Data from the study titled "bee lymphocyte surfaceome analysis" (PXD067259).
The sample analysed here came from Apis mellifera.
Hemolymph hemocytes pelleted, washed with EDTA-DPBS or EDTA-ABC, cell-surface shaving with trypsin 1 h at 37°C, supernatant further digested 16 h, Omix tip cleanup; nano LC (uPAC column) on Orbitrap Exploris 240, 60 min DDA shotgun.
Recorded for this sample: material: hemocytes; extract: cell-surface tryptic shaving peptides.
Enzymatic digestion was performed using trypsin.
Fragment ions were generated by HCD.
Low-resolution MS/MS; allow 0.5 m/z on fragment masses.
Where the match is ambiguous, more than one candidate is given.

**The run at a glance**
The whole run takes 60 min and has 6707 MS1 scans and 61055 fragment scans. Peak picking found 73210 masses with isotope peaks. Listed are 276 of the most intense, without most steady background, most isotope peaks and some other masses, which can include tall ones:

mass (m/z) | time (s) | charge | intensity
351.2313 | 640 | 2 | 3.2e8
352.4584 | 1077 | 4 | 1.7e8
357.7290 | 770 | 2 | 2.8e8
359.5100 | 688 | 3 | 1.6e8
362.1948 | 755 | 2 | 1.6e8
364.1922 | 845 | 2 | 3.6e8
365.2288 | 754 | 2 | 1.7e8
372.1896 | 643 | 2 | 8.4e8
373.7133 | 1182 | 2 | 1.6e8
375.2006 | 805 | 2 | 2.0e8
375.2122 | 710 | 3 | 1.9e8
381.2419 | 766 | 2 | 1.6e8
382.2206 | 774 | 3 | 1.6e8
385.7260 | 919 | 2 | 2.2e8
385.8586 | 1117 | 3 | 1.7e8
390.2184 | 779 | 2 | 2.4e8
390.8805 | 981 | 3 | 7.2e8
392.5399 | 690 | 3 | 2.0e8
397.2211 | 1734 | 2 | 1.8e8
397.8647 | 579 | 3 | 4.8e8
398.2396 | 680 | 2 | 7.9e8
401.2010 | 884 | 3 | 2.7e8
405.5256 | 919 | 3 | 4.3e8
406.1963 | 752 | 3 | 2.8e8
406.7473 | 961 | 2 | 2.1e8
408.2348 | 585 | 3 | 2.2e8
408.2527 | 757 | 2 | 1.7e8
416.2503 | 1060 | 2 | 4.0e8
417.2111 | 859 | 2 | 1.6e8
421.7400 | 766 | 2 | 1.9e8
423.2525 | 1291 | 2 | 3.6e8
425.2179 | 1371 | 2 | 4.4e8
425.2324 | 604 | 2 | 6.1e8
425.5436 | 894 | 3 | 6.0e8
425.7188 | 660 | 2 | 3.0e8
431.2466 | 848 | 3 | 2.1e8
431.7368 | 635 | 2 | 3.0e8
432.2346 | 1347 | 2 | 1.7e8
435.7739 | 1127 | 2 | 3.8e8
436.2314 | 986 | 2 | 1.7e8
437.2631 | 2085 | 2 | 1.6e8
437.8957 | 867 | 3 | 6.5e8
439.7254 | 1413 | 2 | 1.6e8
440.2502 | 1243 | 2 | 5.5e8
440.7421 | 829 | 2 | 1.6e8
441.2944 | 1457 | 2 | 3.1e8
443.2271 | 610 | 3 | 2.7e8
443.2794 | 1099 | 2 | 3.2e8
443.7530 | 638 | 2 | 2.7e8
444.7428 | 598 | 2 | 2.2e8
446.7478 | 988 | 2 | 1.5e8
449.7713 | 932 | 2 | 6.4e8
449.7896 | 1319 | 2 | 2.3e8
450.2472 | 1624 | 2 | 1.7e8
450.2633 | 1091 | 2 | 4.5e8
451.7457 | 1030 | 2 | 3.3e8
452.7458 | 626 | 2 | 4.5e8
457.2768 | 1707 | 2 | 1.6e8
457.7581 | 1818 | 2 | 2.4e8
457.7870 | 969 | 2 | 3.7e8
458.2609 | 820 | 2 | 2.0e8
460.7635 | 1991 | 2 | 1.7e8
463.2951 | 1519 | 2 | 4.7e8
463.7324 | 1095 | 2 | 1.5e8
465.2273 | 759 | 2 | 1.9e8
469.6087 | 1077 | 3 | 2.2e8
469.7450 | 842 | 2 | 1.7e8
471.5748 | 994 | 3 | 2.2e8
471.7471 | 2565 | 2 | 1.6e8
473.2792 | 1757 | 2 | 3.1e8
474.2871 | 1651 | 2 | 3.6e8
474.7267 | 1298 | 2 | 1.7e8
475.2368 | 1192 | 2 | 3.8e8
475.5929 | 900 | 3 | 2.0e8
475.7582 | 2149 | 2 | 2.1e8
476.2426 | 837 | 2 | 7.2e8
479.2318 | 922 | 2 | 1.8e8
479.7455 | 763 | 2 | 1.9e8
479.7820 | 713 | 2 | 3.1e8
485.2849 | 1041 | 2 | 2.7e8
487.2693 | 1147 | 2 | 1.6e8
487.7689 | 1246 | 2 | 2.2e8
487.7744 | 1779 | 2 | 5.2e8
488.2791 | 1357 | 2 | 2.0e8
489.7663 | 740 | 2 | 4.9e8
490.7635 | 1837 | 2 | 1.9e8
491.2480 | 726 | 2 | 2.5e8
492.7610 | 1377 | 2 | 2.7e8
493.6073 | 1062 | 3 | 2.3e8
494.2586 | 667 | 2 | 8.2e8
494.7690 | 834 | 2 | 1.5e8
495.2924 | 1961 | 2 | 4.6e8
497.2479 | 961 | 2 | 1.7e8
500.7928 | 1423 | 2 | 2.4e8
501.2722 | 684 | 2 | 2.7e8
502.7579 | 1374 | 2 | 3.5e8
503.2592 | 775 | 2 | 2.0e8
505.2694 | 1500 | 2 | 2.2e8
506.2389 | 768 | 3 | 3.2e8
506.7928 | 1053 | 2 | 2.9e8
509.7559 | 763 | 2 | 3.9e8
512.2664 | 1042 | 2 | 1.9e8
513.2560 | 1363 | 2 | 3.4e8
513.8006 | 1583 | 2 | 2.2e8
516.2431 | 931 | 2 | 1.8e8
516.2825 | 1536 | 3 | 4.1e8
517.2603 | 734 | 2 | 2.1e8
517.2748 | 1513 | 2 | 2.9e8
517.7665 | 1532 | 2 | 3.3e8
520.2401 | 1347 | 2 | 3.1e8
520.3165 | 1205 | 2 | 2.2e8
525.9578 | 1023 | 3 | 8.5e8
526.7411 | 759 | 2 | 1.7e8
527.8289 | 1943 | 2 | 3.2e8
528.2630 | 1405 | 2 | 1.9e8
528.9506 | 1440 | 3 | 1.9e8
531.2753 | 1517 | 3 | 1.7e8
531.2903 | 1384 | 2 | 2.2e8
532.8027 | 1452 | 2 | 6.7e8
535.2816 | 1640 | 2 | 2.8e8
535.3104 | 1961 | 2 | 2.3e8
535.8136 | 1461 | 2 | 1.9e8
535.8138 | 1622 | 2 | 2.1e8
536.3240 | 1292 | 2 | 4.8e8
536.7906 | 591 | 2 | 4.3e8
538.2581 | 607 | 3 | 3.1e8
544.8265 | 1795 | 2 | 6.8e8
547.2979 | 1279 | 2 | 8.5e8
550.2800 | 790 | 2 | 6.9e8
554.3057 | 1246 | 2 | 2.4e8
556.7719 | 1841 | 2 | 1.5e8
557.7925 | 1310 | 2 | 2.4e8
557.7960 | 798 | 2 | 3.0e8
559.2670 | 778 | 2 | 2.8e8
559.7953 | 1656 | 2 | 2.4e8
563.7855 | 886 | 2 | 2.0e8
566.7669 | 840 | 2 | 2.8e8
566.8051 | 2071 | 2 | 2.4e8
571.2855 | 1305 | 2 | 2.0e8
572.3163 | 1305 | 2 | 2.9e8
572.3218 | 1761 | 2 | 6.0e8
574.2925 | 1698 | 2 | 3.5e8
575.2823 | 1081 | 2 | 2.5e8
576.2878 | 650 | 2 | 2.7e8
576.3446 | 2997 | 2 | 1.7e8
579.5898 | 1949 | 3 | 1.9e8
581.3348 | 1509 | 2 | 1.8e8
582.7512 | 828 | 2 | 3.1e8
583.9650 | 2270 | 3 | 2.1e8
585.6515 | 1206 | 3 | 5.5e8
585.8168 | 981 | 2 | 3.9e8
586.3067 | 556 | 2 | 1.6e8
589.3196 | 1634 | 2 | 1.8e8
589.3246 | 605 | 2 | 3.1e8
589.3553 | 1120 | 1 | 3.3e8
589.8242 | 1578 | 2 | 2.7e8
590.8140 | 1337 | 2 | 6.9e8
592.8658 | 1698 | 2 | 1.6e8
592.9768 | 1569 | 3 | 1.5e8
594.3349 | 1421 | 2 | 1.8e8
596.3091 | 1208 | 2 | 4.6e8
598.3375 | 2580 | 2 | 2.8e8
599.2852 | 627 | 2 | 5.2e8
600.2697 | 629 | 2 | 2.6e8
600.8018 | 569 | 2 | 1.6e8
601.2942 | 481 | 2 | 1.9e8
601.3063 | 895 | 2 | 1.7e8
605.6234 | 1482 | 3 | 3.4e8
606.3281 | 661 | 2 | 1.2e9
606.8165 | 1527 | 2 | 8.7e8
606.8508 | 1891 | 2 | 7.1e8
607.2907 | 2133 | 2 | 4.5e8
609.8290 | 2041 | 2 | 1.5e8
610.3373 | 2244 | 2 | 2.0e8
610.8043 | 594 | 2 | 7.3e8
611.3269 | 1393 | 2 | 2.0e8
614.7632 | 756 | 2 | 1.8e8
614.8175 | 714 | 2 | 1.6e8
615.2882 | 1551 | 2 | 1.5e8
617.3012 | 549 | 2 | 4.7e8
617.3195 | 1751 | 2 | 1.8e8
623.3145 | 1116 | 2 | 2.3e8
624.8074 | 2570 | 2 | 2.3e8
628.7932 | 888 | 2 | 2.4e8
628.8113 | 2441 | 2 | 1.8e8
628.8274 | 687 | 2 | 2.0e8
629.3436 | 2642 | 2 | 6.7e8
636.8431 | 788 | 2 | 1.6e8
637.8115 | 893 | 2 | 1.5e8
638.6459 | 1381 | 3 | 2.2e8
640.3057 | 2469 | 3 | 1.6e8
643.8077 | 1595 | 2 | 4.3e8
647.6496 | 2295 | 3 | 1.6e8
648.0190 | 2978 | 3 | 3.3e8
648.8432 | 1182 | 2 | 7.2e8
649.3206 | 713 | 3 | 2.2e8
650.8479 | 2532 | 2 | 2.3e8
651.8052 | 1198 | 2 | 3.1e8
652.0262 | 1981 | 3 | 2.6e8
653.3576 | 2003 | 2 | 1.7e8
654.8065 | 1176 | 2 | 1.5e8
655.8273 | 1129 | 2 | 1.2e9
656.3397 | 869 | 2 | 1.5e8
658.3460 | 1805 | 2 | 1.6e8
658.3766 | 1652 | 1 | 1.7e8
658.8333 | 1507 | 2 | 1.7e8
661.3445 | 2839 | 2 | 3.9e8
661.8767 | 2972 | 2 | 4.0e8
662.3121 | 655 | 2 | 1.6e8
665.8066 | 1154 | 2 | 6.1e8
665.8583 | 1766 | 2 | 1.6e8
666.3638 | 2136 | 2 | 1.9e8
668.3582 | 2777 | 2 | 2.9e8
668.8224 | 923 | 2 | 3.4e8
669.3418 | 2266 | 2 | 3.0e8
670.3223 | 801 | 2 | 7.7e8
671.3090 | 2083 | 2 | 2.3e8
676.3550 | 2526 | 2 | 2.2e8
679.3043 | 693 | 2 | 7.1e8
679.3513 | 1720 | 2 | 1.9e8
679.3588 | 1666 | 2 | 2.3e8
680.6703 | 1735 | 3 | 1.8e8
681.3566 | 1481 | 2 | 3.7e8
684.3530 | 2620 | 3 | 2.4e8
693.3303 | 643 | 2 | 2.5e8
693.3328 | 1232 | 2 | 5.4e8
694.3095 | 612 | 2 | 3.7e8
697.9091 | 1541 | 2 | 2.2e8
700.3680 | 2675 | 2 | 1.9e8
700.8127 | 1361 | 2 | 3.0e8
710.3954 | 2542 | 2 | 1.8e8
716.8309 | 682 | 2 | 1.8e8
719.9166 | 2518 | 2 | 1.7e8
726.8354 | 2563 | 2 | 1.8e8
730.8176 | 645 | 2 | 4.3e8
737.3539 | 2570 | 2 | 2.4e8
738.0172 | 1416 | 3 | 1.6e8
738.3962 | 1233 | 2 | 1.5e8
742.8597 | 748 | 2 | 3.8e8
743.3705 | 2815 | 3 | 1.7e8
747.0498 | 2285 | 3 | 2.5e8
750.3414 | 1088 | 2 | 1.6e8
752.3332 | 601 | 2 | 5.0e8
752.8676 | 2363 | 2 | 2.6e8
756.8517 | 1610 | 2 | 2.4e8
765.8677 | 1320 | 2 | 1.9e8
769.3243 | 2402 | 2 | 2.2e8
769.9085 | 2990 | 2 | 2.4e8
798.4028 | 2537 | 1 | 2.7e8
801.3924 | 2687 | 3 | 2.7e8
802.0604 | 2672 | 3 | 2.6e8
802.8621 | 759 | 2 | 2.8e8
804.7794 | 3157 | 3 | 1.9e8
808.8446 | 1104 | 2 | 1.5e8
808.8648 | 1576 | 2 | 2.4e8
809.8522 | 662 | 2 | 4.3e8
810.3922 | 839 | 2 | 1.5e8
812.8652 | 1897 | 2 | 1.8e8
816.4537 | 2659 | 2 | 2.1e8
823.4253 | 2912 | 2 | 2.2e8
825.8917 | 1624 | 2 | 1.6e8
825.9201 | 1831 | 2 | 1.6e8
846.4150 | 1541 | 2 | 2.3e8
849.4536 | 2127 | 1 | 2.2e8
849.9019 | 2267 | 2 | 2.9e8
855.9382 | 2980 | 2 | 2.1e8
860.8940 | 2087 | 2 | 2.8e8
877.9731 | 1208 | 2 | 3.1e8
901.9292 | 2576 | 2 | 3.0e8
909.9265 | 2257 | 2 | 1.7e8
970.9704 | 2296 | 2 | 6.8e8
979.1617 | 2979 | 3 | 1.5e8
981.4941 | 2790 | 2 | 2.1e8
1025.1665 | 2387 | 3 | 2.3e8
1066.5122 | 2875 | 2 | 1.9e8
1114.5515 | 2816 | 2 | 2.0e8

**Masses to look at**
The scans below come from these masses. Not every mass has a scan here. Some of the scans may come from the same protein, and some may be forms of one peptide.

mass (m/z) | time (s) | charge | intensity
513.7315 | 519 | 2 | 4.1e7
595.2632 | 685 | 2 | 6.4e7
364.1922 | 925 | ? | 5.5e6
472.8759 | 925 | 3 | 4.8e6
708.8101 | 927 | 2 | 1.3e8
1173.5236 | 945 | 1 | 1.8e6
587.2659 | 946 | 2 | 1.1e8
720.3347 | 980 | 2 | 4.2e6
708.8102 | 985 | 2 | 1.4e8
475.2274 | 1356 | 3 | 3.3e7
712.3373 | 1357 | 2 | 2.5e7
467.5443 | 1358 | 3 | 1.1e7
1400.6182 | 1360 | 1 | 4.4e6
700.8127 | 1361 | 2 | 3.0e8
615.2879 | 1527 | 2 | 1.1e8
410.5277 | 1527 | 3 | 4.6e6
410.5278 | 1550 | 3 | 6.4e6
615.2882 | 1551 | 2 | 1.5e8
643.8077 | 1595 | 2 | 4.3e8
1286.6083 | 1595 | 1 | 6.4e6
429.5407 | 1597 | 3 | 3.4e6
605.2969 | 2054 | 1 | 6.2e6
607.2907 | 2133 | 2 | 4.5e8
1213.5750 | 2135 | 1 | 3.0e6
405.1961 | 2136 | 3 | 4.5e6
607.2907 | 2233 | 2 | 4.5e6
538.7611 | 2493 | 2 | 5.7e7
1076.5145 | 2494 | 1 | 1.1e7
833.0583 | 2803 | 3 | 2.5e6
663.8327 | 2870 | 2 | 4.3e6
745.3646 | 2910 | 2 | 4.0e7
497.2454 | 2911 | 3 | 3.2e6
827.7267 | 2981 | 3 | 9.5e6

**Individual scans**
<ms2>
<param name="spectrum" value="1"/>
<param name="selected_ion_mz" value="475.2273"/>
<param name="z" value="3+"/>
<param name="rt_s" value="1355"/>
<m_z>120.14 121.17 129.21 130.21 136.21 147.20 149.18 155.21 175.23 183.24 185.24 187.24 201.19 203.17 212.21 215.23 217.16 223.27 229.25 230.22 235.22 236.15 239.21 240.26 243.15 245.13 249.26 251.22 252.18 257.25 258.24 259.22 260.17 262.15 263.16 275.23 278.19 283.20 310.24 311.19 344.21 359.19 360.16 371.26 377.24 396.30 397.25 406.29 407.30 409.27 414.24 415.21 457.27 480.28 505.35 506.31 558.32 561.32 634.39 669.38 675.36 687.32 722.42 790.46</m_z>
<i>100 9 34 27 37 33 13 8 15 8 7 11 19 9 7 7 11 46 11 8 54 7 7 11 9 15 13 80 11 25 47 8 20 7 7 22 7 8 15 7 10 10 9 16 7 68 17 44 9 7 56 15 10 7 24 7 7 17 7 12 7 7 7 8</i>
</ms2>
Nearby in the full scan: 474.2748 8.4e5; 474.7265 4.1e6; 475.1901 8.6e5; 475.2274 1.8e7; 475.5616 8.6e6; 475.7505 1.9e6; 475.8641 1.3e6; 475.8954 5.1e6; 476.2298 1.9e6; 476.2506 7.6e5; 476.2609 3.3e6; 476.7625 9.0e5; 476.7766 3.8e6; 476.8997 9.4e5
Explained peaks: 120.14 imm(F) | 129.21 y1-18 | 136.21 imm(Y) | 147.20 y1 | 223.27 a2 | 251.22 b2 | 257.25 y2-18 | 258.24 y2-17 | 275.23 y2 | 406.29 y3 | 407.30 y3 13C | 414.24 b3 | 415.21 b3 13C | 505.35 y4 | 506.31 y4 13C | 561.32 b4 | 634.39 y5 | 675.36 b5 | 790.46 b6
Peptide: HLYFNDEVMQK (prob. 0.99)
Protein: Hexamerin 70b (Hex70b, Q6J4Q1)

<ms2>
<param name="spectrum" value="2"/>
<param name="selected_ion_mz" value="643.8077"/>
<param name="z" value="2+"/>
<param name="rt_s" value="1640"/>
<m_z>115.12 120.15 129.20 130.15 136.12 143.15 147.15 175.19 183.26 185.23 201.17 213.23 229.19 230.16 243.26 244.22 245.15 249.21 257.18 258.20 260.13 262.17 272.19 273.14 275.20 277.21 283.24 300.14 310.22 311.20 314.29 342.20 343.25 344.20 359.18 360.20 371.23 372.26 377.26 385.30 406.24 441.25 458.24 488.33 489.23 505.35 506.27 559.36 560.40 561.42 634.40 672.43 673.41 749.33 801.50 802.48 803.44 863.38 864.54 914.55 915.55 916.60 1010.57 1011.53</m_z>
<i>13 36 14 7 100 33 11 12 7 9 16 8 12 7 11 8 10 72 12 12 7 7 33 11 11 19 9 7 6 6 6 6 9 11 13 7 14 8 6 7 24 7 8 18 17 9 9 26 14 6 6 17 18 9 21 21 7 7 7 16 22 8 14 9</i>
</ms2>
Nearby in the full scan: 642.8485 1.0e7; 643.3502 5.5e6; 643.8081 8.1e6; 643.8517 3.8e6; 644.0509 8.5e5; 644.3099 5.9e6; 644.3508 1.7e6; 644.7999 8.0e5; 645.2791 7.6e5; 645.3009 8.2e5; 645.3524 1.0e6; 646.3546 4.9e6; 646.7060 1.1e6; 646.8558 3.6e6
Against scan 1, this peptide measures about 137.06 Da lighter. The peaks in common include scan 1's y1, y2, y4 and y5. Moved by the same mass: scan 1's b3 to 277.21 (b2 here).
Explained peaks: 120.15 imm(F) | 129.20 y1-18 | 136.12 imm(Y) | 147.15 y1 | 249.21 a2 | 257.18 y2-18 | 258.20 y2-17 | 260.13 b2-17 | 275.20 y2 | 277.21 b2 | 406.24 y3 or b3-18 | 488.33 y4-17 | 505.35 y4 | 634.40 y5 | 749.33 y6 | 1010.57 y8 | 1011.53 y8 13C
Peptide: LYFNDEVMQK (prob. 0.99)
Protein: Hexamerin 70b (Hex70b, Q6J4Q1)

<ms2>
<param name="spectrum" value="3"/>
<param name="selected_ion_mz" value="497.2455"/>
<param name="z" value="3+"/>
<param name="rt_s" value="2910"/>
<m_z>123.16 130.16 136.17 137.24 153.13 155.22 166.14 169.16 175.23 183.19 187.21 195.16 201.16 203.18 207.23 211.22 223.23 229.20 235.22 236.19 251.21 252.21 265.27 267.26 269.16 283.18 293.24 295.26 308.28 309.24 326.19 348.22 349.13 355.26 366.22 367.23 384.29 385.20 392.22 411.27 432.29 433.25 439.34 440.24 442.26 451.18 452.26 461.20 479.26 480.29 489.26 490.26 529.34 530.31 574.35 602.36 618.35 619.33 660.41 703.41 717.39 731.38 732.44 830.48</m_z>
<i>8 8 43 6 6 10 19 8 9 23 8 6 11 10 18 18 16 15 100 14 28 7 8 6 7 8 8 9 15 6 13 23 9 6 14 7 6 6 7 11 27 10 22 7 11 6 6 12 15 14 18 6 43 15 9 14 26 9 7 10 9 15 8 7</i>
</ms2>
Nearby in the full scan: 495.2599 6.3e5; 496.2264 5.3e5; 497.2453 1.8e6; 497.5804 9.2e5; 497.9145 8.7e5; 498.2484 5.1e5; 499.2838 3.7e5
Explained peaks: 136.17 imm(Y) | 183.19 a2 | 211.22 b2 | 265.27 y4^2+ | 295.26 y2 | 308.28 b3 | 366.22 b6^2+ | 411.27 a4 | 432.29 y3 | 433.25 y3 13C | 439.34 b4 | 440.24 b4 13C | 529.34 y4 | 530.31 y4 13C | 574.35 a5 | 602.36 b5 | 660.41 y5 | 731.38 b6 | 732.44 b6 13C | 830.48 b7
Peptide: LPPMYEVMPHLY (prob. 0.99)
Protein: Hexamerin 70b (Hex70b, Q6J4Q1)

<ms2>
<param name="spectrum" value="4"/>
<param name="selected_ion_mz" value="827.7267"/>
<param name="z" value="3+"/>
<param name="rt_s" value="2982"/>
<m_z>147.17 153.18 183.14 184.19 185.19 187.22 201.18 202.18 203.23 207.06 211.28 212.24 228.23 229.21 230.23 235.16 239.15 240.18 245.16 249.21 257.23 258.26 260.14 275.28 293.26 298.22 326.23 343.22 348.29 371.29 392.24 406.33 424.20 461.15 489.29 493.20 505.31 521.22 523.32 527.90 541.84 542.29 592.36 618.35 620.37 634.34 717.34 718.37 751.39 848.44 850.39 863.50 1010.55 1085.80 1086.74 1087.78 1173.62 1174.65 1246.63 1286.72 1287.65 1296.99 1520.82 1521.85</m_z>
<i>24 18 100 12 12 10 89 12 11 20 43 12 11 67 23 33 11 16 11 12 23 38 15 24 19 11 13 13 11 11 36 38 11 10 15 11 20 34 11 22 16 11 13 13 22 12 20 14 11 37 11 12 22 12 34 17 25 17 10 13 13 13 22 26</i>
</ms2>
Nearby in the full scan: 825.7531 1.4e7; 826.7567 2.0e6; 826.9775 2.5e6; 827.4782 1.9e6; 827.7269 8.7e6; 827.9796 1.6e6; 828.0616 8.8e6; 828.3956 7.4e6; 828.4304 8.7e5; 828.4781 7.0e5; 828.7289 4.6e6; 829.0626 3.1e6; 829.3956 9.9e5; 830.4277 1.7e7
Relative to scan 3, the neutral mass is about 991.44 Da heavier. Recurring here: that scan's b2. Moved by the same mass: that scan's y2 to 1286.72 (y10 here), y4 to 1520.82 (y12 here).
Explained peaks: 147.17 y1 | 183.14 a2 | 211.28 b2 | 257.23 y2-18 | 258.26 y2-17 | 275.28 y2 | 406.33 y3 | 505.31 y4 | 634.34 y5 | 863.50 y7 | 1010.55 y8 | 1173.62 y9 | 1174.65 y9 13C | 1286.72 y10 | 1287.65 y10 13C | 1520.82 y12
Peptide: LPPMYEVMPHLYFNDEVMQK (prob. 0.99)
Protein: Hexamerin 70b (Hex70b, Q6J4Q1)

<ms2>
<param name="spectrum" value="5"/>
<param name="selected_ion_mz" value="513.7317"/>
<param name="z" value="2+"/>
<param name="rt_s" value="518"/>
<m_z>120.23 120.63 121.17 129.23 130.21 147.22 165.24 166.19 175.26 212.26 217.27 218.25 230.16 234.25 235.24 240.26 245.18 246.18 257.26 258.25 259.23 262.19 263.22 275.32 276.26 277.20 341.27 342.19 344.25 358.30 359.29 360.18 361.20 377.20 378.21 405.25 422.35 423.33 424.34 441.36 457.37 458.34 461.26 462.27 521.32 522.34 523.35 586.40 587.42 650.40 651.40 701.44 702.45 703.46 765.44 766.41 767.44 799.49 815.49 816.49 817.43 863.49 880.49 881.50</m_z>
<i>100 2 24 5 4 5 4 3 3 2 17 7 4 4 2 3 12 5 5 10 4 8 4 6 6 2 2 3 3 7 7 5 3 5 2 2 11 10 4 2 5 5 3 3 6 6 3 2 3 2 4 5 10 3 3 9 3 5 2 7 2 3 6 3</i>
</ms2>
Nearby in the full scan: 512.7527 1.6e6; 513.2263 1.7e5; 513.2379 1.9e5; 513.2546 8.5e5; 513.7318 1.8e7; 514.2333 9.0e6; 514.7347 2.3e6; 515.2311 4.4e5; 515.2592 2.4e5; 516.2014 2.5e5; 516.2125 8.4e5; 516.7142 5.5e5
Explained peaks: 129.23 y1-18 | 147.22 y1 | 234.25 a2 | 245.18 b2-17 | 257.26 y2-18 | 258.25 y2-17 | 262.19 b2 | 275.32 y2 | 377.20 b3 | 405.25 y3-17 | 422.35 y3 | 521.32 y4 | 587.42 b5-18 | 650.40 y5 | 765.44 y6 | 863.49 b7-17 | 880.49 b7 | 881.50 b7 13C
Peptide: FNDEVM(+15.99)QK (prob. 0.99)
Protein: Hexamerin 70b (Hex70b, Q6J4Q1)

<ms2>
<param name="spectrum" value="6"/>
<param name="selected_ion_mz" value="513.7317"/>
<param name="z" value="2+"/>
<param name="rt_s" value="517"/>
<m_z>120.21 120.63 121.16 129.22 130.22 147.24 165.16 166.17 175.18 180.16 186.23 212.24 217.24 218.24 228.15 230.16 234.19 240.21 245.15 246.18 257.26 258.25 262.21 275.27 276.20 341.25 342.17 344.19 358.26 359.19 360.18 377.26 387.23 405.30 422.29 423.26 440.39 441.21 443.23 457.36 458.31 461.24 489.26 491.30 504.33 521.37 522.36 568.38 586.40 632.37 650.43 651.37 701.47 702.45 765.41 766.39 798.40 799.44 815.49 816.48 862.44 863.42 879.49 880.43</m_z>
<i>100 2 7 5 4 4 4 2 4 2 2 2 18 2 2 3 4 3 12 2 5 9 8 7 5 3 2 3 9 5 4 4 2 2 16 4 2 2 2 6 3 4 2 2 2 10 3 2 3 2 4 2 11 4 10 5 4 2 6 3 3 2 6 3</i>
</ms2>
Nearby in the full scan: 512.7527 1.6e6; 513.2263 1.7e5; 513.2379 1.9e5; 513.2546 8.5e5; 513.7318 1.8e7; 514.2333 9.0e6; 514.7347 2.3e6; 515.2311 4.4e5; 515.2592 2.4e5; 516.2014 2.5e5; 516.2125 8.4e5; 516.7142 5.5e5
The same precursor as scan 5 and at about the same time. Shared peaks include that scan's b3, b7, y1, y2, y3, y4, y5 and y6.
Explained peaks: 129.22 y1-18 | 147.24 y1 | 234.19 a2 | 245.15 b2-17 | 257.26 y2-18 | 258.25 y2-17 | 262.21 b2 | 275.27 y2 | 377.26 b3 | 422.29 y3 | 423.26 y3 13C | 521.37 y4 | 522.36 y4 13C | 650.43 y5 | 651.37 y5 13C | 765.41 y6 | 766.39 y6 13C | 879.49 y7 | 880.43 b7
Peptide: FNDEVM(+15.99)QK (prob. 0.99)
Protein: Hexamerin 70b (Hex70b, Q6J4Q1)

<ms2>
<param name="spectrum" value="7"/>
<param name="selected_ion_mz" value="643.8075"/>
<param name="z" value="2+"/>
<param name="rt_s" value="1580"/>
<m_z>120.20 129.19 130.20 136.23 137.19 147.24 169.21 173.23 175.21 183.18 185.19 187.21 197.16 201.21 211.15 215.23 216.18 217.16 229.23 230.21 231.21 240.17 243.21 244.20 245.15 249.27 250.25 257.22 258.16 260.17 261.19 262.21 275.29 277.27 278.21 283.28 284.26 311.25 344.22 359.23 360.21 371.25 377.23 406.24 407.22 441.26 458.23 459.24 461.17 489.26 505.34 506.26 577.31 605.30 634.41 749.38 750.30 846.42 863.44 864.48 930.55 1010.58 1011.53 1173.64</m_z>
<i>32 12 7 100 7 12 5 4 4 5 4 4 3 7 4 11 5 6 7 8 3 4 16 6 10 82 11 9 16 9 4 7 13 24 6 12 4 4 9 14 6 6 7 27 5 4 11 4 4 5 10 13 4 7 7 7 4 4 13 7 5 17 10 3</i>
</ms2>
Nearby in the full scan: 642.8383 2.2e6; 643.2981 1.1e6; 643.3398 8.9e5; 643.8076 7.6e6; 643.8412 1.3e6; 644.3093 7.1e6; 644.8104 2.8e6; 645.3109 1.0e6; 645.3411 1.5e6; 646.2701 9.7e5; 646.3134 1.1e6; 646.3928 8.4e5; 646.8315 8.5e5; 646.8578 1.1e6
The same precursor as scan 2. Recurring here: that scan's b2, y1, y2, y4, y5, y6 and y8.
Explained peaks: 120.20 imm(F) | 129.19 y1-18 | 136.23 imm(Y) | 147.24 y1 | 249.27 a2 | 257.22 y2-18 | 258.16 y2-17 | 275.29 y2 | 277.27 b2 | 406.24 y3 or b3-18 | 505.34 y4 | 634.41 y5 | 749.38 y6 | 750.30 y6 13C | 846.42 y7-17 | 863.44 y7 | 1010.58 y8 | 1011.53 y8 13C | 1173.64 y9
Peptide: LYFNDEVMQK (prob. 0.99)
Protein: Hexamerin 70b (Hex70b, Q6J4Q1)

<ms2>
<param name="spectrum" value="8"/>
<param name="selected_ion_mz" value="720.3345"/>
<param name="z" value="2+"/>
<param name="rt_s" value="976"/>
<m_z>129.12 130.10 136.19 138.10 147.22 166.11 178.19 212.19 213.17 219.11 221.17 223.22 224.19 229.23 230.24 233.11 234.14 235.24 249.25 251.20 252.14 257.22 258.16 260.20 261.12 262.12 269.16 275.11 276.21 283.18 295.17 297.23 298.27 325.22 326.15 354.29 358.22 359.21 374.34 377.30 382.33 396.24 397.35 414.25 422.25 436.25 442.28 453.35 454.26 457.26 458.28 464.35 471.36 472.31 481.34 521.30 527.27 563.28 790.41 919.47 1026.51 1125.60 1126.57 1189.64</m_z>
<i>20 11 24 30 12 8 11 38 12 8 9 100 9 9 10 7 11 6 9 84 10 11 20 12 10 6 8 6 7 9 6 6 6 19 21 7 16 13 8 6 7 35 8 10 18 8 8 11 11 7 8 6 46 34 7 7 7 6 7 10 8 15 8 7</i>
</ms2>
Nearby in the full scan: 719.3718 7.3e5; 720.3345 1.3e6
Relative to scan 1, this peptide measures about 15.99 Da heavier. Shared peaks include scan 1's b2, b3, b6, y1 and y2. Moved by the same mass: that scan's y3 to 422.25, y4 to 521.30.
Explained peaks: 129.12 y1-18 | 136.19 imm(Y) | 147.22 y1 | 223.22 a2 | 233.11 b2-18 | 251.20 b2 | 257.22 y2-18 | 258.16 y2-17 | 275.11 y2 | 396.24 b3-18 | 397.35 b3-18 13C | 414.25 b3 | 422.25 y3 | 521.30 y4 | 790.41 b6 | 919.47 b7 | 1026.51 y8 | 1189.64 y9
Peptide: HLYFNDEVM(+15.99)QK (prob. 0.99)
Protein: Hexamerin 70b (Hex70b, Q6J4Q1)

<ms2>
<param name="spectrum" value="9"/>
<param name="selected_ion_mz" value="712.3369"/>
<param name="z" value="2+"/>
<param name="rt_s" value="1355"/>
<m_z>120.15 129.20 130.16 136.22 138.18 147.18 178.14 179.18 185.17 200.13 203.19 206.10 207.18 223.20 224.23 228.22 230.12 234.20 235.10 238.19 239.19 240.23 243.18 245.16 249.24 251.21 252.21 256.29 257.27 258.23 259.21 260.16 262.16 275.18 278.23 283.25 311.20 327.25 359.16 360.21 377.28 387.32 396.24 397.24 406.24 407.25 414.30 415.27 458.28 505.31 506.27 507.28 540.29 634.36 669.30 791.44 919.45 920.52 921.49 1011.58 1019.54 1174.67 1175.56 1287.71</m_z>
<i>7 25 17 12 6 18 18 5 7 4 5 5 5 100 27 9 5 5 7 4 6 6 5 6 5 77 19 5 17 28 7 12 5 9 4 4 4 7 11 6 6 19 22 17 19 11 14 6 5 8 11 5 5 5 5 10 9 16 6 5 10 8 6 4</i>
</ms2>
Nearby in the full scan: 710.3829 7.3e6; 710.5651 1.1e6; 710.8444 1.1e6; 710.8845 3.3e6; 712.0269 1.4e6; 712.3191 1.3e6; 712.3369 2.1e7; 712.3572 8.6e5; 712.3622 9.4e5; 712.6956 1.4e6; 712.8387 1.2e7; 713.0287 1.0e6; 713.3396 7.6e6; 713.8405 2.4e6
Same neutral mass as scan 1, at another charge and at about the same time. The peaks in common include that scan's b2, b3, y1, y2, y3, y4 and y5.
Explained peaks: 120.15 imm(F) | 129.20 y1-18 | 136.22 imm(Y) | 147.18 y1 | 223.20 a2 | 234.20 b2-17 | 251.21 b2 | 257.27 y2-18 | 258.23 y2-17 | 275.18 y2 | 396.24 b3-18 | 406.24 y3 | 414.30 b3 | 505.31 y4 | 634.36 y5 | 919.45 b7
Peptide: HLYFNDEVMQK (prob. 0.99)
Protein: Hexamerin 70b (Hex70b, Q6J4Q1)

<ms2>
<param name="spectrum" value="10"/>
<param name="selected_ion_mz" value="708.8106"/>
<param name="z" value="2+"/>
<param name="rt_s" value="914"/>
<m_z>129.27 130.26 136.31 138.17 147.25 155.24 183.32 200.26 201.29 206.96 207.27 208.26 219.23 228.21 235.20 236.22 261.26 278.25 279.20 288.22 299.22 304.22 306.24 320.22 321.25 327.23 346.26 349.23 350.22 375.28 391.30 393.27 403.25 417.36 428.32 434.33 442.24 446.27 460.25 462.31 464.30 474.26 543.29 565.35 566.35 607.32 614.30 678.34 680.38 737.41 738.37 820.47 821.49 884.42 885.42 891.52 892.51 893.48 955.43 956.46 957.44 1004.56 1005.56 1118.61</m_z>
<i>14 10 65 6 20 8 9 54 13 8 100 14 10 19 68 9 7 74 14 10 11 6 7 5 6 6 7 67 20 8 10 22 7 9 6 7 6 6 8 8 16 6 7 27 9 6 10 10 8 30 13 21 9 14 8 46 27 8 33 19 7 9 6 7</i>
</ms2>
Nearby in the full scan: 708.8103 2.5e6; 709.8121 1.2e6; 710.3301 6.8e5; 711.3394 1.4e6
Explained peaks: 129.27 y1-18 | 136.31 imm(Y) | 147.25 y1 | 207.27 a2 | 235.20 b2 | 261.26 y2-17 | 278.25 y2 | 321.25 a3 | 349.23 b3 | 350.22 b3 13C | 375.28 y3-18 | 393.27 y3 | 434.33 a4 | 446.27 y4-18 | 462.31 b4 | 464.30 y4 | 565.35 y5 | 566.35 y5 13C | 737.41 y7 or b7 | 884.42 y8 | 885.42 y8 13C | 955.43 y9 | 956.46 y9 13C
Peptide: AYNIAM(+15.99)GDTADMK (prob. 0.99)
Protein: Hexamerin 70b (Hex70b, Q6J4Q1)

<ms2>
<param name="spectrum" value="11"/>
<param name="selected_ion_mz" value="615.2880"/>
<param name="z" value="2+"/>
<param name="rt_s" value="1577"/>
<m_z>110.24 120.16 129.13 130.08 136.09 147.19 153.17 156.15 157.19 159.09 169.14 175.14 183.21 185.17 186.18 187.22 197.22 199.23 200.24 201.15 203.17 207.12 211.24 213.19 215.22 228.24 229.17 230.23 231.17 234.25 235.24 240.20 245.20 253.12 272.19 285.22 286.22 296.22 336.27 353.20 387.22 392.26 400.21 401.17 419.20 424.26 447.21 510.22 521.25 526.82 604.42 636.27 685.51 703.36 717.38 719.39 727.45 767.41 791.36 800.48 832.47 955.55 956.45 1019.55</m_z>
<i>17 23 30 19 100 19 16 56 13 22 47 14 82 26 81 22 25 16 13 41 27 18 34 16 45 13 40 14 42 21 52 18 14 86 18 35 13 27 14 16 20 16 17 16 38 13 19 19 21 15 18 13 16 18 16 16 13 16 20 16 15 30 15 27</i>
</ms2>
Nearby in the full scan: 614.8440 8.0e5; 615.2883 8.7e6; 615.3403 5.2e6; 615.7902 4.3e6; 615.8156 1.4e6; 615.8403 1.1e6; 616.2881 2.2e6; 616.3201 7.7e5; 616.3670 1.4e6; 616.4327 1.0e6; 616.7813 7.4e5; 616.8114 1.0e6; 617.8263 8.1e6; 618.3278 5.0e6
Explained peaks: 110.24 imm(H) | 136.09 imm(Y) | 156.15 y1 | 183.21 a2 | 211.24 b2 | 235.24 y2-18 | 253.12 y2 | 400.21 y3 | 791.36 y6 | 1019.55 y8
Peptide: LPPMYEVM(+15.99)PH (prob. 0.95)
Protein: Hexamerin 70b (Hex70b, Q6J4Q1)

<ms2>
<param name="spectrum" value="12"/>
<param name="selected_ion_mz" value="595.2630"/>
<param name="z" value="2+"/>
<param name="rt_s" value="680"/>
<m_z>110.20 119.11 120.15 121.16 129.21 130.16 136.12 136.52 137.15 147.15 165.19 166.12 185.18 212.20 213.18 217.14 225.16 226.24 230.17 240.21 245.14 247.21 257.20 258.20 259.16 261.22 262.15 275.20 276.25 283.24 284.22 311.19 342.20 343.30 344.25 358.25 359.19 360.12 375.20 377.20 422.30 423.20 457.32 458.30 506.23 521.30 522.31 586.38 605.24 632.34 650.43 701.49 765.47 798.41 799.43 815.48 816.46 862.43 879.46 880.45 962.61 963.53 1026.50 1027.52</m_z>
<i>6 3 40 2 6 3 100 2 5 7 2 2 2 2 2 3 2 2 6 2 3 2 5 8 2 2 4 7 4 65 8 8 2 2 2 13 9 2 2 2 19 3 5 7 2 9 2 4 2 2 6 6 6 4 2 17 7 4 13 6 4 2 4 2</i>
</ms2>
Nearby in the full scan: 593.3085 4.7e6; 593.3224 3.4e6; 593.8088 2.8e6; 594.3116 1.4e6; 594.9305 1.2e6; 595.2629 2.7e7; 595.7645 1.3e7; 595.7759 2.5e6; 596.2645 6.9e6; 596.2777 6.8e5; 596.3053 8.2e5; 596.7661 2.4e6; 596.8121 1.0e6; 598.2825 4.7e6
Compared with scan 5, this peptide measures about 163.06 Da heavier. The peaks in common include scan 5's y1, y2, y3, y4, y5 and y6.
Explained peaks: 120.15 imm(F) | 129.21 y1-18 | 147.15 y1 | 257.20 y2-18 | 258.20 y2-17 | 275.20 y2 | 283.24 a2 | 311.19 b2 | 422.30 y3 | 423.20 y3 13C | 521.30 y4 | 586.38 prec-18^2+ | 632.34 y5-18 | 650.43 y5 | 765.47 y6 | 862.43 y7-17 | 879.46 y7 | 880.45 y7 13C
Peptide: YFNDEVM(+15.99)QK (prob. 0.99)
Protein: Hexamerin 70b (Hex70b, Q6J4Q1)

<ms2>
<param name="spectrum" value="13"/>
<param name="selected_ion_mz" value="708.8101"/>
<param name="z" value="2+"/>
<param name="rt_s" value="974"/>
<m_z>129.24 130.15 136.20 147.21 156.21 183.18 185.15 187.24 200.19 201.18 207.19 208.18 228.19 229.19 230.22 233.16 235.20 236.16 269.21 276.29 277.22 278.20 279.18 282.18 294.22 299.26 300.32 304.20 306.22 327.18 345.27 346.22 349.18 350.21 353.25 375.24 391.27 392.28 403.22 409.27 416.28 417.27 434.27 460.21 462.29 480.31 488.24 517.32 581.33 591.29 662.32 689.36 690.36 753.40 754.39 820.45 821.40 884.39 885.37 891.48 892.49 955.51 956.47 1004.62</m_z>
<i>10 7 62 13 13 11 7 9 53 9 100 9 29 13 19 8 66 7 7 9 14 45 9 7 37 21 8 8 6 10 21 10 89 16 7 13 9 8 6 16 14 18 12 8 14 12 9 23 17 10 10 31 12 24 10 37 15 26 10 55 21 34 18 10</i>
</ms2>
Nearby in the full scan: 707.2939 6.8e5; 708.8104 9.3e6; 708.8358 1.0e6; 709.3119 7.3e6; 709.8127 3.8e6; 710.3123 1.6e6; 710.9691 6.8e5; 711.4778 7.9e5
Same precursor as scan 10. A modification may sit on another residue here, which would move the fragments between the two sites. Recurring here: that scan's b2, b3, b4, y1, y8 and y9.
Explained peaks: 129.24 y1-18 | 136.20 imm(Y) | 147.21 y1 | 207.19 a2 | 235.20 b2 | 276.29 y2-18 | 277.22 y2-17 | 294.22 y2 | 349.18 b3 | 350.21 b3 13C | 391.27 y3-18 | 409.27 y3 | 434.27 a4 | 462.29 b4 | 480.31 y4 | 581.33 y5 | 753.40 y7 | 754.39 y7 13C | 884.39 y8 | 885.37 y8 13C | 955.51 y9 | 956.47 y9 13C
Peptide: AYNIAMGDTADM(+15.99)K (prob. 0.99)
Protein: Hexamerin 70b (Hex70b, Q6J4Q1)

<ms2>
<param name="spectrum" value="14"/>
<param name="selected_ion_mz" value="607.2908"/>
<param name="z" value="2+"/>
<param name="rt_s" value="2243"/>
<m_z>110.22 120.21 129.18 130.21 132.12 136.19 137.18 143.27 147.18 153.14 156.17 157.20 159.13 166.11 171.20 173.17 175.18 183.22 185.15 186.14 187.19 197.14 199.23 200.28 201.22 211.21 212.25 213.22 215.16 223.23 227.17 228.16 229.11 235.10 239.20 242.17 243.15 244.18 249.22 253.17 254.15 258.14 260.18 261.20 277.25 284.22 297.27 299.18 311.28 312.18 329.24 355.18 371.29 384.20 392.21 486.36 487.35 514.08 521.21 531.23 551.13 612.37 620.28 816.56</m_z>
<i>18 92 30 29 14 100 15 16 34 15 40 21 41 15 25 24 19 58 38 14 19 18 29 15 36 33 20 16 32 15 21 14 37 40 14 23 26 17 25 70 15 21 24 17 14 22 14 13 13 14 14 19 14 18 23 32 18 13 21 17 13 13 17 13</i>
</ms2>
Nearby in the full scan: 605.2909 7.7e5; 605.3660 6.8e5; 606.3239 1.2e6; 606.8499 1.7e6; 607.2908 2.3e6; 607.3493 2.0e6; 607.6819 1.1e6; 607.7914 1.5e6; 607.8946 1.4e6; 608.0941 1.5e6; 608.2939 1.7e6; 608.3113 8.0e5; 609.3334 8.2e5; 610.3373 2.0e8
Relative to scan 11, this peptide measures about 15.99 Da lighter. Shared peaks include scan 11's b2, y1 and y2. Moved by the same mass: scan 11's y3 to 384.20.
Explained peaks: 110.22 imm(H) | 136.19 imm(Y) | 156.17 y1 | 183.22 a2 | 211.21 b2 | 235.10 y2-18 | 253.17 y2 | 384.20 y3 | 612.37 y5
Peptide: LPPMYEVMPH (prob. 0.99)
Protein: Hexamerin 70b (Hex70b, Q6J4Q1)

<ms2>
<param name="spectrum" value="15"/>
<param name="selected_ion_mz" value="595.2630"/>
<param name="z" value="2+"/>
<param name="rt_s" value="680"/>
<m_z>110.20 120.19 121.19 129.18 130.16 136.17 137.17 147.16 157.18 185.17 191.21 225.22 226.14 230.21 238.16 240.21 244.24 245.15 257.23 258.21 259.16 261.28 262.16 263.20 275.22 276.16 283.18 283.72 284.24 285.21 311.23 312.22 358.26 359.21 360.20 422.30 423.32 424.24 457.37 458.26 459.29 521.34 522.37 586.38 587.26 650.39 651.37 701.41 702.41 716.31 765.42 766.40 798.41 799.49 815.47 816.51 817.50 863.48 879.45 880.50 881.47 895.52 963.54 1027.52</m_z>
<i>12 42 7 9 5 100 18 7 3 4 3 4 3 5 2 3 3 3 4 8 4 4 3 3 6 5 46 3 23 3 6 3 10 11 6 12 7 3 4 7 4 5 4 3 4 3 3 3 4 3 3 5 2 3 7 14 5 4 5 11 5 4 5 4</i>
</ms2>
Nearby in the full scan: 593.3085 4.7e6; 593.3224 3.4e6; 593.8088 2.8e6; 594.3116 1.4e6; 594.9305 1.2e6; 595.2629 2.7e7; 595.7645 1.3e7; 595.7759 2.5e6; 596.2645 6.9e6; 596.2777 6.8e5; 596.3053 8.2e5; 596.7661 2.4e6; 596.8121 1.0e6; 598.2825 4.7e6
Same precursor as scan 12 and at about the same time. The peaks in common include that scan's b2, y1, y2, y3, y4, y5, y6 and y7.
Explained peaks: 120.19 imm(F) | 129.18 y1-18 | 147.16 y1 | 257.23 y2-18 | 258.21 y2-17 | 275.22 y2 | 283.18 a2 | 311.23 b2 | 422.30 y3 | 521.34 y4 | 650.39 y5 | 651.37 b5-18 | 765.42 y6 | 879.45 y7
Peptide: YFNDEVM(+15.99)QK (prob. 0.99)
Protein: Hexamerin 70b (Hex70b, Q6J4Q1)

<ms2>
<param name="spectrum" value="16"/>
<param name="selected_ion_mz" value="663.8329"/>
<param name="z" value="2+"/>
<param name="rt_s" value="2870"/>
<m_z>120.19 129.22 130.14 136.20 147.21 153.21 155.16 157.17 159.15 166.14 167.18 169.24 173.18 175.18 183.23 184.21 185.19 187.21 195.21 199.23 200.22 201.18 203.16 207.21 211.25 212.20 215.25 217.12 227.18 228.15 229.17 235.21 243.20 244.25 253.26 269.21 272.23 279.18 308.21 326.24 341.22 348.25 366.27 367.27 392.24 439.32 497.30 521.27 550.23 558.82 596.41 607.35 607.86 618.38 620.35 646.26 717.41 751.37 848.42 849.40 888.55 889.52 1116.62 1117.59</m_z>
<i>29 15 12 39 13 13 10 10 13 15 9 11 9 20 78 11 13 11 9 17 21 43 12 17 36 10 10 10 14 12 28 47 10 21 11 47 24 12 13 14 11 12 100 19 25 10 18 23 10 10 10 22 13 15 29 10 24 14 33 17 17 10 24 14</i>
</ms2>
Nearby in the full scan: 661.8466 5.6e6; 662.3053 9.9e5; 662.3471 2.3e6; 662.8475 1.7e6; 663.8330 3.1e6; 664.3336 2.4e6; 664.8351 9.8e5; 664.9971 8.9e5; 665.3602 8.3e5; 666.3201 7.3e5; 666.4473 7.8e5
Compared with scan 14, this peptide measures about 113.08 Da heavier. Shared peaks include that scan's b2. Moved by the same mass: scan 14's y1 to 269.21 (y2 here), y2 to 366.27 (y3 here), y3 to 497.30 (y4 here).
Explained peaks: 136.20 imm(Y) | 183.23 a2 | 211.25 b2 | 269.21 y2 | 308.21 b3 | 348.25 y3-18 | 366.27 y3 | 367.27 y3 13C | 439.32 b4 | 497.30 y4 | 558.82 y9^2+ | 596.41 y5 | 607.35 y10^2+ | 888.55 y7 | 889.52 y7 13C | 1116.62 y9 | 1117.59 y9 13C
Peptide: LPPMYEVMPHL (prob. 0.99)
Protein: Hexamerin 70b (Hex70b, Q6J4Q1)

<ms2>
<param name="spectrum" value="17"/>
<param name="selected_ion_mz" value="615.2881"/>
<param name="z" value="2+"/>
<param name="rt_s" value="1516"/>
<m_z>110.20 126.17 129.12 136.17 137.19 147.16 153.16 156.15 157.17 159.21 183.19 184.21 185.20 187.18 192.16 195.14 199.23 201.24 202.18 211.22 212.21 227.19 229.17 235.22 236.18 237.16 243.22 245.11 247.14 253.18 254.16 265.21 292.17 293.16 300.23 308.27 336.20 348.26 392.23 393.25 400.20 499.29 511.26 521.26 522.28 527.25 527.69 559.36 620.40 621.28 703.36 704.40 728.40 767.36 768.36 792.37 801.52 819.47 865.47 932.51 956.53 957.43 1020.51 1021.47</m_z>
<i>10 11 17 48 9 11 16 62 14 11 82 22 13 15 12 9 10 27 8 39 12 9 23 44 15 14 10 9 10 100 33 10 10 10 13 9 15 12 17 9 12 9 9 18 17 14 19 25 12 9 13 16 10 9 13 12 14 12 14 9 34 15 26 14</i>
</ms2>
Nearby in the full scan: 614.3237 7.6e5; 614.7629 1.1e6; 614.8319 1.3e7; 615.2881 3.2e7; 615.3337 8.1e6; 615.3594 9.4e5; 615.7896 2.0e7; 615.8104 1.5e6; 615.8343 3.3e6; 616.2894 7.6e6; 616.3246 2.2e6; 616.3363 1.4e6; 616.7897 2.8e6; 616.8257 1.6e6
Same precursor as scan 11. Recurring here: that scan's b2, y1, y2 and y3.
Explained peaks: 110.20 imm(H) | 136.17 imm(Y) | 156.15 y1 | 183.19 a2 | 211.22 b2 | 235.22 y2-18 | 253.18 y2 | 308.27 b3 | 400.20 y3 | 499.29 y4
Peptide: LPPMYEVM(+15.99)PH (prob. 0.95)
Protein: Hexamerin 70b (Hex70b, Q6J4Q1)

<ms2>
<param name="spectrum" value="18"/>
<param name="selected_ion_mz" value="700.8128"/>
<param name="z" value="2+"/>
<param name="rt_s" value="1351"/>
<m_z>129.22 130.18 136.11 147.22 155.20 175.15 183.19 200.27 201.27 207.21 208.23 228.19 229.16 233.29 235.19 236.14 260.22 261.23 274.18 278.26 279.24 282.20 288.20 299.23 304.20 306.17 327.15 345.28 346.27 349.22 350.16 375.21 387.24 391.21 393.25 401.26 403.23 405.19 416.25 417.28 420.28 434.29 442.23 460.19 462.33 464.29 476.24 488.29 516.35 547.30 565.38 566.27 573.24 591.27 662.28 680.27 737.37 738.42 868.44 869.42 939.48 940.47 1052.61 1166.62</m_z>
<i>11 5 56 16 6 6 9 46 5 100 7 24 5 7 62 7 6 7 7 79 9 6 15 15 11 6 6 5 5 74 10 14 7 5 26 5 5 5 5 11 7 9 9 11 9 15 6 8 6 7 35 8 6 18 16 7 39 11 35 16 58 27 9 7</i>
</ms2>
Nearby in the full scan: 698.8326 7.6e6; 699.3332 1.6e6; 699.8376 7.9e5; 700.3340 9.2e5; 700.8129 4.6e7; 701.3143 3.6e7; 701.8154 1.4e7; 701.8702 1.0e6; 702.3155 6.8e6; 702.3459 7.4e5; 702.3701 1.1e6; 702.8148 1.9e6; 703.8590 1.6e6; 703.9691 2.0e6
Against scan 13, this peptide measures about 15.99 Da lighter. The peaks in common include that scan's b2, b3, b4 and y1. Moved by the same mass: scan 13's y2 to 278.26, y3 to 393.25, y4 to 464.29, y5 to 565.38, y7 to 737.37.
Explained peaks: 129.22 y1-18 | 136.11 imm(Y) | 147.22 y1 | 207.21 a2 | 235.19 b2 | 260.22 y2-18 | 261.23 y2-17 | 278.26 y2 | 349.22 b3 | 350.16 b3 13C | 375.21 y3-18 | 393.25 y3 | 434.29 a4 | 462.33 b4 | 464.29 y4 | 516.35 b5-17 | 547.30 y5-18 | 565.38 y5 | 566.27 y5 13C | 662.28 y6-18 | 680.27 y6 | 737.37 y7 | 738.42 y7 13C | 868.44 y8 | 869.42 y8 13C | 939.48 y9 | 940.47 y9 13C | 1052.61 y10 | 1166.62 y11
Peptide: AYNIAMGDTADMK (prob. 0.99)
Protein: Hexamerin 70b (Hex70b, Q6J4Q1)

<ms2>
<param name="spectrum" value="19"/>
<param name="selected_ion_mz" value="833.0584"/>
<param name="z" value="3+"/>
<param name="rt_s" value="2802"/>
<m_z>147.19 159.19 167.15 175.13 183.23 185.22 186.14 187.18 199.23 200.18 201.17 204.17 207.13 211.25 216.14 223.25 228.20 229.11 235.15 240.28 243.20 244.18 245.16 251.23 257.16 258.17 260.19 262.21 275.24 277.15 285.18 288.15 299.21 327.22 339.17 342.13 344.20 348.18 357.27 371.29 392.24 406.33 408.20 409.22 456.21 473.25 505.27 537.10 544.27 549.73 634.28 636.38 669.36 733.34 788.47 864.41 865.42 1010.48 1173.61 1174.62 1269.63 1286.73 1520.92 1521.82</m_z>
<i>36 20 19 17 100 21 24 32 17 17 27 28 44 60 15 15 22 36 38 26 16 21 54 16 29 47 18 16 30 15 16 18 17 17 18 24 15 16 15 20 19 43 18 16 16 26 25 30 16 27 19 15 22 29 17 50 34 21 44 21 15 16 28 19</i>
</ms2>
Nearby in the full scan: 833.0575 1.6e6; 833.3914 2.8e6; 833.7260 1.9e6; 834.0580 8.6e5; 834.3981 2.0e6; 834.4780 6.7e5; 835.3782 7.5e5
Compared with scan 4, this peptide measures about 16.00 Da heavier. The peaks in common include that scan's y2, y3, y4, y5, y8, y9, y10 and y12.
Explained peaks: 147.19 y1 | 183.23 a2 | 211.25 b2 | 228.20 b4^2+ | 257.16 y2-18 | 275.24 y2 | 406.33 y3 | 505.27 y4 | 634.28 y5 | 1010.48 y8 | 1173.61 y9 | 1174.62 y9 13C | 1269.63 y10-17 | 1286.73 y10 | 1520.92 y12 | 1521.82 y12 13C
Peptide: LPPM(+15.99)YEVMPHLYFNDEVMQK (prob. 0.60) / LPPMYEVM(+15.99)PHLYFNDEVMQK (prob. 0.40)
The fragments leave the site open.
Protein: Hexamerin 70b (Hex70b, Q6J4Q1)

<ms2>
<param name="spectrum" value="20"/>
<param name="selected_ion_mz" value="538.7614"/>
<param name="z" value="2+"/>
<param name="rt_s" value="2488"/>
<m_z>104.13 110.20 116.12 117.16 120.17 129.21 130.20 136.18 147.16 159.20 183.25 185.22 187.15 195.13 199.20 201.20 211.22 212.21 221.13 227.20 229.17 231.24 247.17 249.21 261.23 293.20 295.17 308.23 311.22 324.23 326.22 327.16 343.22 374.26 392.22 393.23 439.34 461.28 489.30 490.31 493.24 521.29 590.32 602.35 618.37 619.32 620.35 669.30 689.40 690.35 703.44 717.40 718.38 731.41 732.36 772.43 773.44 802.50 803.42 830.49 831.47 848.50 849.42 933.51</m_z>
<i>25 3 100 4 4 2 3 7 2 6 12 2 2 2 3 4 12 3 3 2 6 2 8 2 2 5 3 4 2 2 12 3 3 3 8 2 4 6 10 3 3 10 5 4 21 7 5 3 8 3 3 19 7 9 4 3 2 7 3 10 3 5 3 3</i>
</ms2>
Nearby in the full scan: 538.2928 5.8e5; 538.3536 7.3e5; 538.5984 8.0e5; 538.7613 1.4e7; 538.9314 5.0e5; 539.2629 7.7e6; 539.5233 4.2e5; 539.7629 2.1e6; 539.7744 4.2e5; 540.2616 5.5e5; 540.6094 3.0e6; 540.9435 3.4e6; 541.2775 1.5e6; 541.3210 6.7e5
Against scan 14, this peptide measures about 137.06 Da lighter. The peaks in common include scan 14's b2. Moved by the same mass: that scan's y2 to 116.12 (y1 here), y3 to 247.17 (y2 here).
Explained peaks: 104.13 imm(M) | 116.12 y1 | 136.18 imm(Y) | 183.25 a2 | 211.22 b2 | 229.17 y2-18 | 247.17 y2 | 308.23 b3 | 439.34 b4 | 602.35 b5 | 703.44 a6 | 731.41 b6 | 732.36 b6 13C | 802.50 a7 | 830.49 b7 | 831.47 b7 13C | 848.50 y7-18 | 849.42 y7-18 13C | 933.51 a8
Peptide: LPPMYEVMP (prob. 0.99)
Protein: Hexamerin 70b (Hex70b, Q6J4Q1)

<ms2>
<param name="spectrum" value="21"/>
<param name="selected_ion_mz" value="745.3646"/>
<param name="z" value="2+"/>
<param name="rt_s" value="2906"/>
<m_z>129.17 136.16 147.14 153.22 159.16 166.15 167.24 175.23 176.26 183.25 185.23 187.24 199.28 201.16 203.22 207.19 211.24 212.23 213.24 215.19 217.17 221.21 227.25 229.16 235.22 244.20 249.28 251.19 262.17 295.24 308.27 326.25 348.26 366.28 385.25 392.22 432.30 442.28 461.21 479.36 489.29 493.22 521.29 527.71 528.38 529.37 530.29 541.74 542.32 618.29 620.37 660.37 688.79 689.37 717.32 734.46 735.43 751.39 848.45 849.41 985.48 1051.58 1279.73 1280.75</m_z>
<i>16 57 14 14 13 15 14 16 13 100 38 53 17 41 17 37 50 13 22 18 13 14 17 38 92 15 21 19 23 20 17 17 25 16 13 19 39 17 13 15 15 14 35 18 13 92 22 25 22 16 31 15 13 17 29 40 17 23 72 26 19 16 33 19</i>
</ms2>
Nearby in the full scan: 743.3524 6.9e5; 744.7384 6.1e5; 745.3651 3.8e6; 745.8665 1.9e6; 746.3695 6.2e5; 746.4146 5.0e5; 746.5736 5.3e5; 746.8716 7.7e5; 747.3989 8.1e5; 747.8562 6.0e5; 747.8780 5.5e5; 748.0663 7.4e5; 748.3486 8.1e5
The same neutral mass as scan 3, in a different charge state and at about the same time. Recurring here: that scan's b2, b3, y2, y3, y4 and y5.
Explained peaks: 136.16 imm(Y) | 183.25 a2 | 211.24 b2 | 295.24 y2 | 308.27 b3 | 432.30 y3 | 529.37 y4 | 530.29 y4 13C | 660.37 y5 | 1051.58 y8 | 1279.73 y10 | 1280.75 y10 13C
Peptide: LPPMYEVMPHLY (prob. 0.99)
Protein: Hexamerin 70b (Hex70b, Q6J4Q1)

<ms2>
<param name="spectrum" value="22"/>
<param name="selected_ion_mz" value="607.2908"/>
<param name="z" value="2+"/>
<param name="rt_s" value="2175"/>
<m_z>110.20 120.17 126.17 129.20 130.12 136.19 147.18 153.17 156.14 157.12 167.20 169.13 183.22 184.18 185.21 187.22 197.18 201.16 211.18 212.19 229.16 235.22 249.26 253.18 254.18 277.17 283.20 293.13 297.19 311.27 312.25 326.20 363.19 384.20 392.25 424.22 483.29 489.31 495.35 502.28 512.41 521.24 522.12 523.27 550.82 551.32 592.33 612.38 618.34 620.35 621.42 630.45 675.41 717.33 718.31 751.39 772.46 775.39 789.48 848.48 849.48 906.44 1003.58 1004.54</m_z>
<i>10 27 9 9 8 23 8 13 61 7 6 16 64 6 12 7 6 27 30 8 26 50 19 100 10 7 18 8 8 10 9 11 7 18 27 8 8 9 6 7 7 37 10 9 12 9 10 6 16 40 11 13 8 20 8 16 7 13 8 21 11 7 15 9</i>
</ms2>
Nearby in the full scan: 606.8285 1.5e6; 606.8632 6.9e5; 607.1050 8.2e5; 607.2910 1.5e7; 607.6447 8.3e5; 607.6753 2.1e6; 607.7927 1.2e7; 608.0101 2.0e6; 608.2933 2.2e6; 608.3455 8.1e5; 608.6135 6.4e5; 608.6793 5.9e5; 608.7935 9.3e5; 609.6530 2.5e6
The same precursor as scan 14. The peaks in common include scan 14's b2, y1, y2, y3 and y5.
Explained peaks: 110.20 imm(H) | 136.19 imm(Y) | 156.14 y1 | 183.22 a2 | 211.18 b2 | 235.22 y2-18 | 253.18 y2 | 384.20 y3 | 483.29 y4 | 502.28 y8^2+ | 550.82 y9^2+ | 612.38 y5 | 775.39 y6 | 906.44 y7 | 1003.58 y8 | 1004.54 y8 13C
Peptide: LPPMYEVMPH (prob. 0.99)
Protein: Hexamerin 70b (Hex70b, Q6J4Q1)

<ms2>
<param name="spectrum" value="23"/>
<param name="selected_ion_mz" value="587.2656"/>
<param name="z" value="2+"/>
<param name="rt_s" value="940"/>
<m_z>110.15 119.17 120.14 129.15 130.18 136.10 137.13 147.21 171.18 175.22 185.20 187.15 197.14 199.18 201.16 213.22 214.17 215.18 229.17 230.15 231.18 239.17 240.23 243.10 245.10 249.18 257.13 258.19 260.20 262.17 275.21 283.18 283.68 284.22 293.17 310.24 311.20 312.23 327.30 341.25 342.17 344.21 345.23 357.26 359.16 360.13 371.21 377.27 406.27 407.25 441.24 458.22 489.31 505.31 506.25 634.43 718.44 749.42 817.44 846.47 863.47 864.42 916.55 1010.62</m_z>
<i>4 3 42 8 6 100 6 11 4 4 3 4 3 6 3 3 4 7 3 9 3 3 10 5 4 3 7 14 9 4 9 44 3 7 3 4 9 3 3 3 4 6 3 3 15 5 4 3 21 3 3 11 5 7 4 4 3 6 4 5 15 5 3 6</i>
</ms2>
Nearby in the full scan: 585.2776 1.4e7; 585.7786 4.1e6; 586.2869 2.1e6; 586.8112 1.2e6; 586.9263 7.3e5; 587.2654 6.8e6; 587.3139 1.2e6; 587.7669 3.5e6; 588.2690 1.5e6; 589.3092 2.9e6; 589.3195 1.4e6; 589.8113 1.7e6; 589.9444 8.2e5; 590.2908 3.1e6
Relative to scan 12, this peptide measures about 15.99 Da lighter. Shared peaks include that scan's b2, y1 and y2. Moved by the same mass: scan 12's y3 to 406.27, y4 to 505.31, y5 to 634.43, y6 to 749.42, y7 to 863.47.
Explained peaks: 120.14 imm(F) | 129.15 y1-18 | 147.21 y1 | 258.19 y2-17 | 275.21 y2 | 283.18 a2 | 293.17 b2-18 | 311.20 b2 | 406.27 y3 | 505.31 y4 | 634.43 y5 | 749.42 y6 | 846.47 y7-17 | 863.47 y7 | 864.42 y7 13C
Peptide: YFNDEVMQK (prob. 0.99)
Protein: Hexamerin 70b (Hex70b, Q6J4Q1)

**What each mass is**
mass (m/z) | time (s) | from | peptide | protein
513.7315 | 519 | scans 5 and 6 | FNDEVM(+15.99)QK | Hex70b
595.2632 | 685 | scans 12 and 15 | YFNDEVM(+15.99)QK | Hex70b
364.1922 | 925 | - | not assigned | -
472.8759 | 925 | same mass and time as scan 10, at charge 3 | AYNIAM(+15.99)GDTADMK | Hex70b
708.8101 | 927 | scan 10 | AYNIAM(+15.99)GDTADMK | Hex70b
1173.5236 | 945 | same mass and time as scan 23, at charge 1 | YFNDEVMQK | Hex70b
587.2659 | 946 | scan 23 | YFNDEVMQK | Hex70b
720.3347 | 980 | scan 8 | HLYFNDEVM(+15.99)QK | Hex70b
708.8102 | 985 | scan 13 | AYNIAMGDTADM(+15.99)K | Hex70b
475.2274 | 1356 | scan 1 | HLYFNDEVMQK | Hex70b
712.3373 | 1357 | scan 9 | HLYFNDEVMQK | Hex70b
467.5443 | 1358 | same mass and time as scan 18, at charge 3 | AYNIAMGDTADMK | Hex70b
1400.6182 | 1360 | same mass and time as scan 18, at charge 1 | AYNIAMGDTADMK | Hex70b
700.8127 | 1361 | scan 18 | AYNIAMGDTADMK | Hex70b
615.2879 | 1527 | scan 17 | LPPMYEVM(+15.99)PH | Hex70b
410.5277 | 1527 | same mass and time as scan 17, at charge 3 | LPPMYEVM(+15.99)PH | Hex70b
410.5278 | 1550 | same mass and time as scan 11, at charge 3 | LPPMYEVM(+15.99)PH | Hex70b
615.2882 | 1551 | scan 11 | LPPMYEVM(+15.99)PH | Hex70b
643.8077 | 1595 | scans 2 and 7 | LYFNDEVMQK | Hex70b
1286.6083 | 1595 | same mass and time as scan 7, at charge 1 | LYFNDEVMQK | Hex70b
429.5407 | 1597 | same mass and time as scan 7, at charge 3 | LYFNDEVMQK | Hex70b
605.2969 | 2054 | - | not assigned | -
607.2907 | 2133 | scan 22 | LPPMYEVMPH | Hex70b
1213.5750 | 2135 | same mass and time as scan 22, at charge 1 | LPPMYEVMPH | Hex70b
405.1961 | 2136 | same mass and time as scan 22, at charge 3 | LPPMYEVMPH | Hex70b
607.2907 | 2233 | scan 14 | LPPMYEVMPH | Hex70b
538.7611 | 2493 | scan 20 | LPPMYEVMP | Hex70b
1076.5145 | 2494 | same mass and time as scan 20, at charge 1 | LPPMYEVMP | Hex70b
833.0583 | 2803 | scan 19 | LPPM(+15.99)YEVMPHLYFNDEVMQK (site uncertain) | Hex70b
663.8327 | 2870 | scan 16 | LPPMYEVMPHL | Hex70b
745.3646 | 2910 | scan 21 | LPPMYEVMPHLY | Hex70b
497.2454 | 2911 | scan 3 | LPPMYEVMPHLY | Hex70b
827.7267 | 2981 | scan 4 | LPPMYEVMPHLYFNDEVMQK | Hex70b

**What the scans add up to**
- Scans 1, 2, 3, 4, 5, 6, 7, 8, 9, 10, 11, 12, 13, 14, 15, 16, 17, 18, 19, 20, 21, 22 and 23: 10 peptides of Hexamerin 70b (Hex70b, Q6J4Q1). These scans cover residues 157-189 of its 683 residues.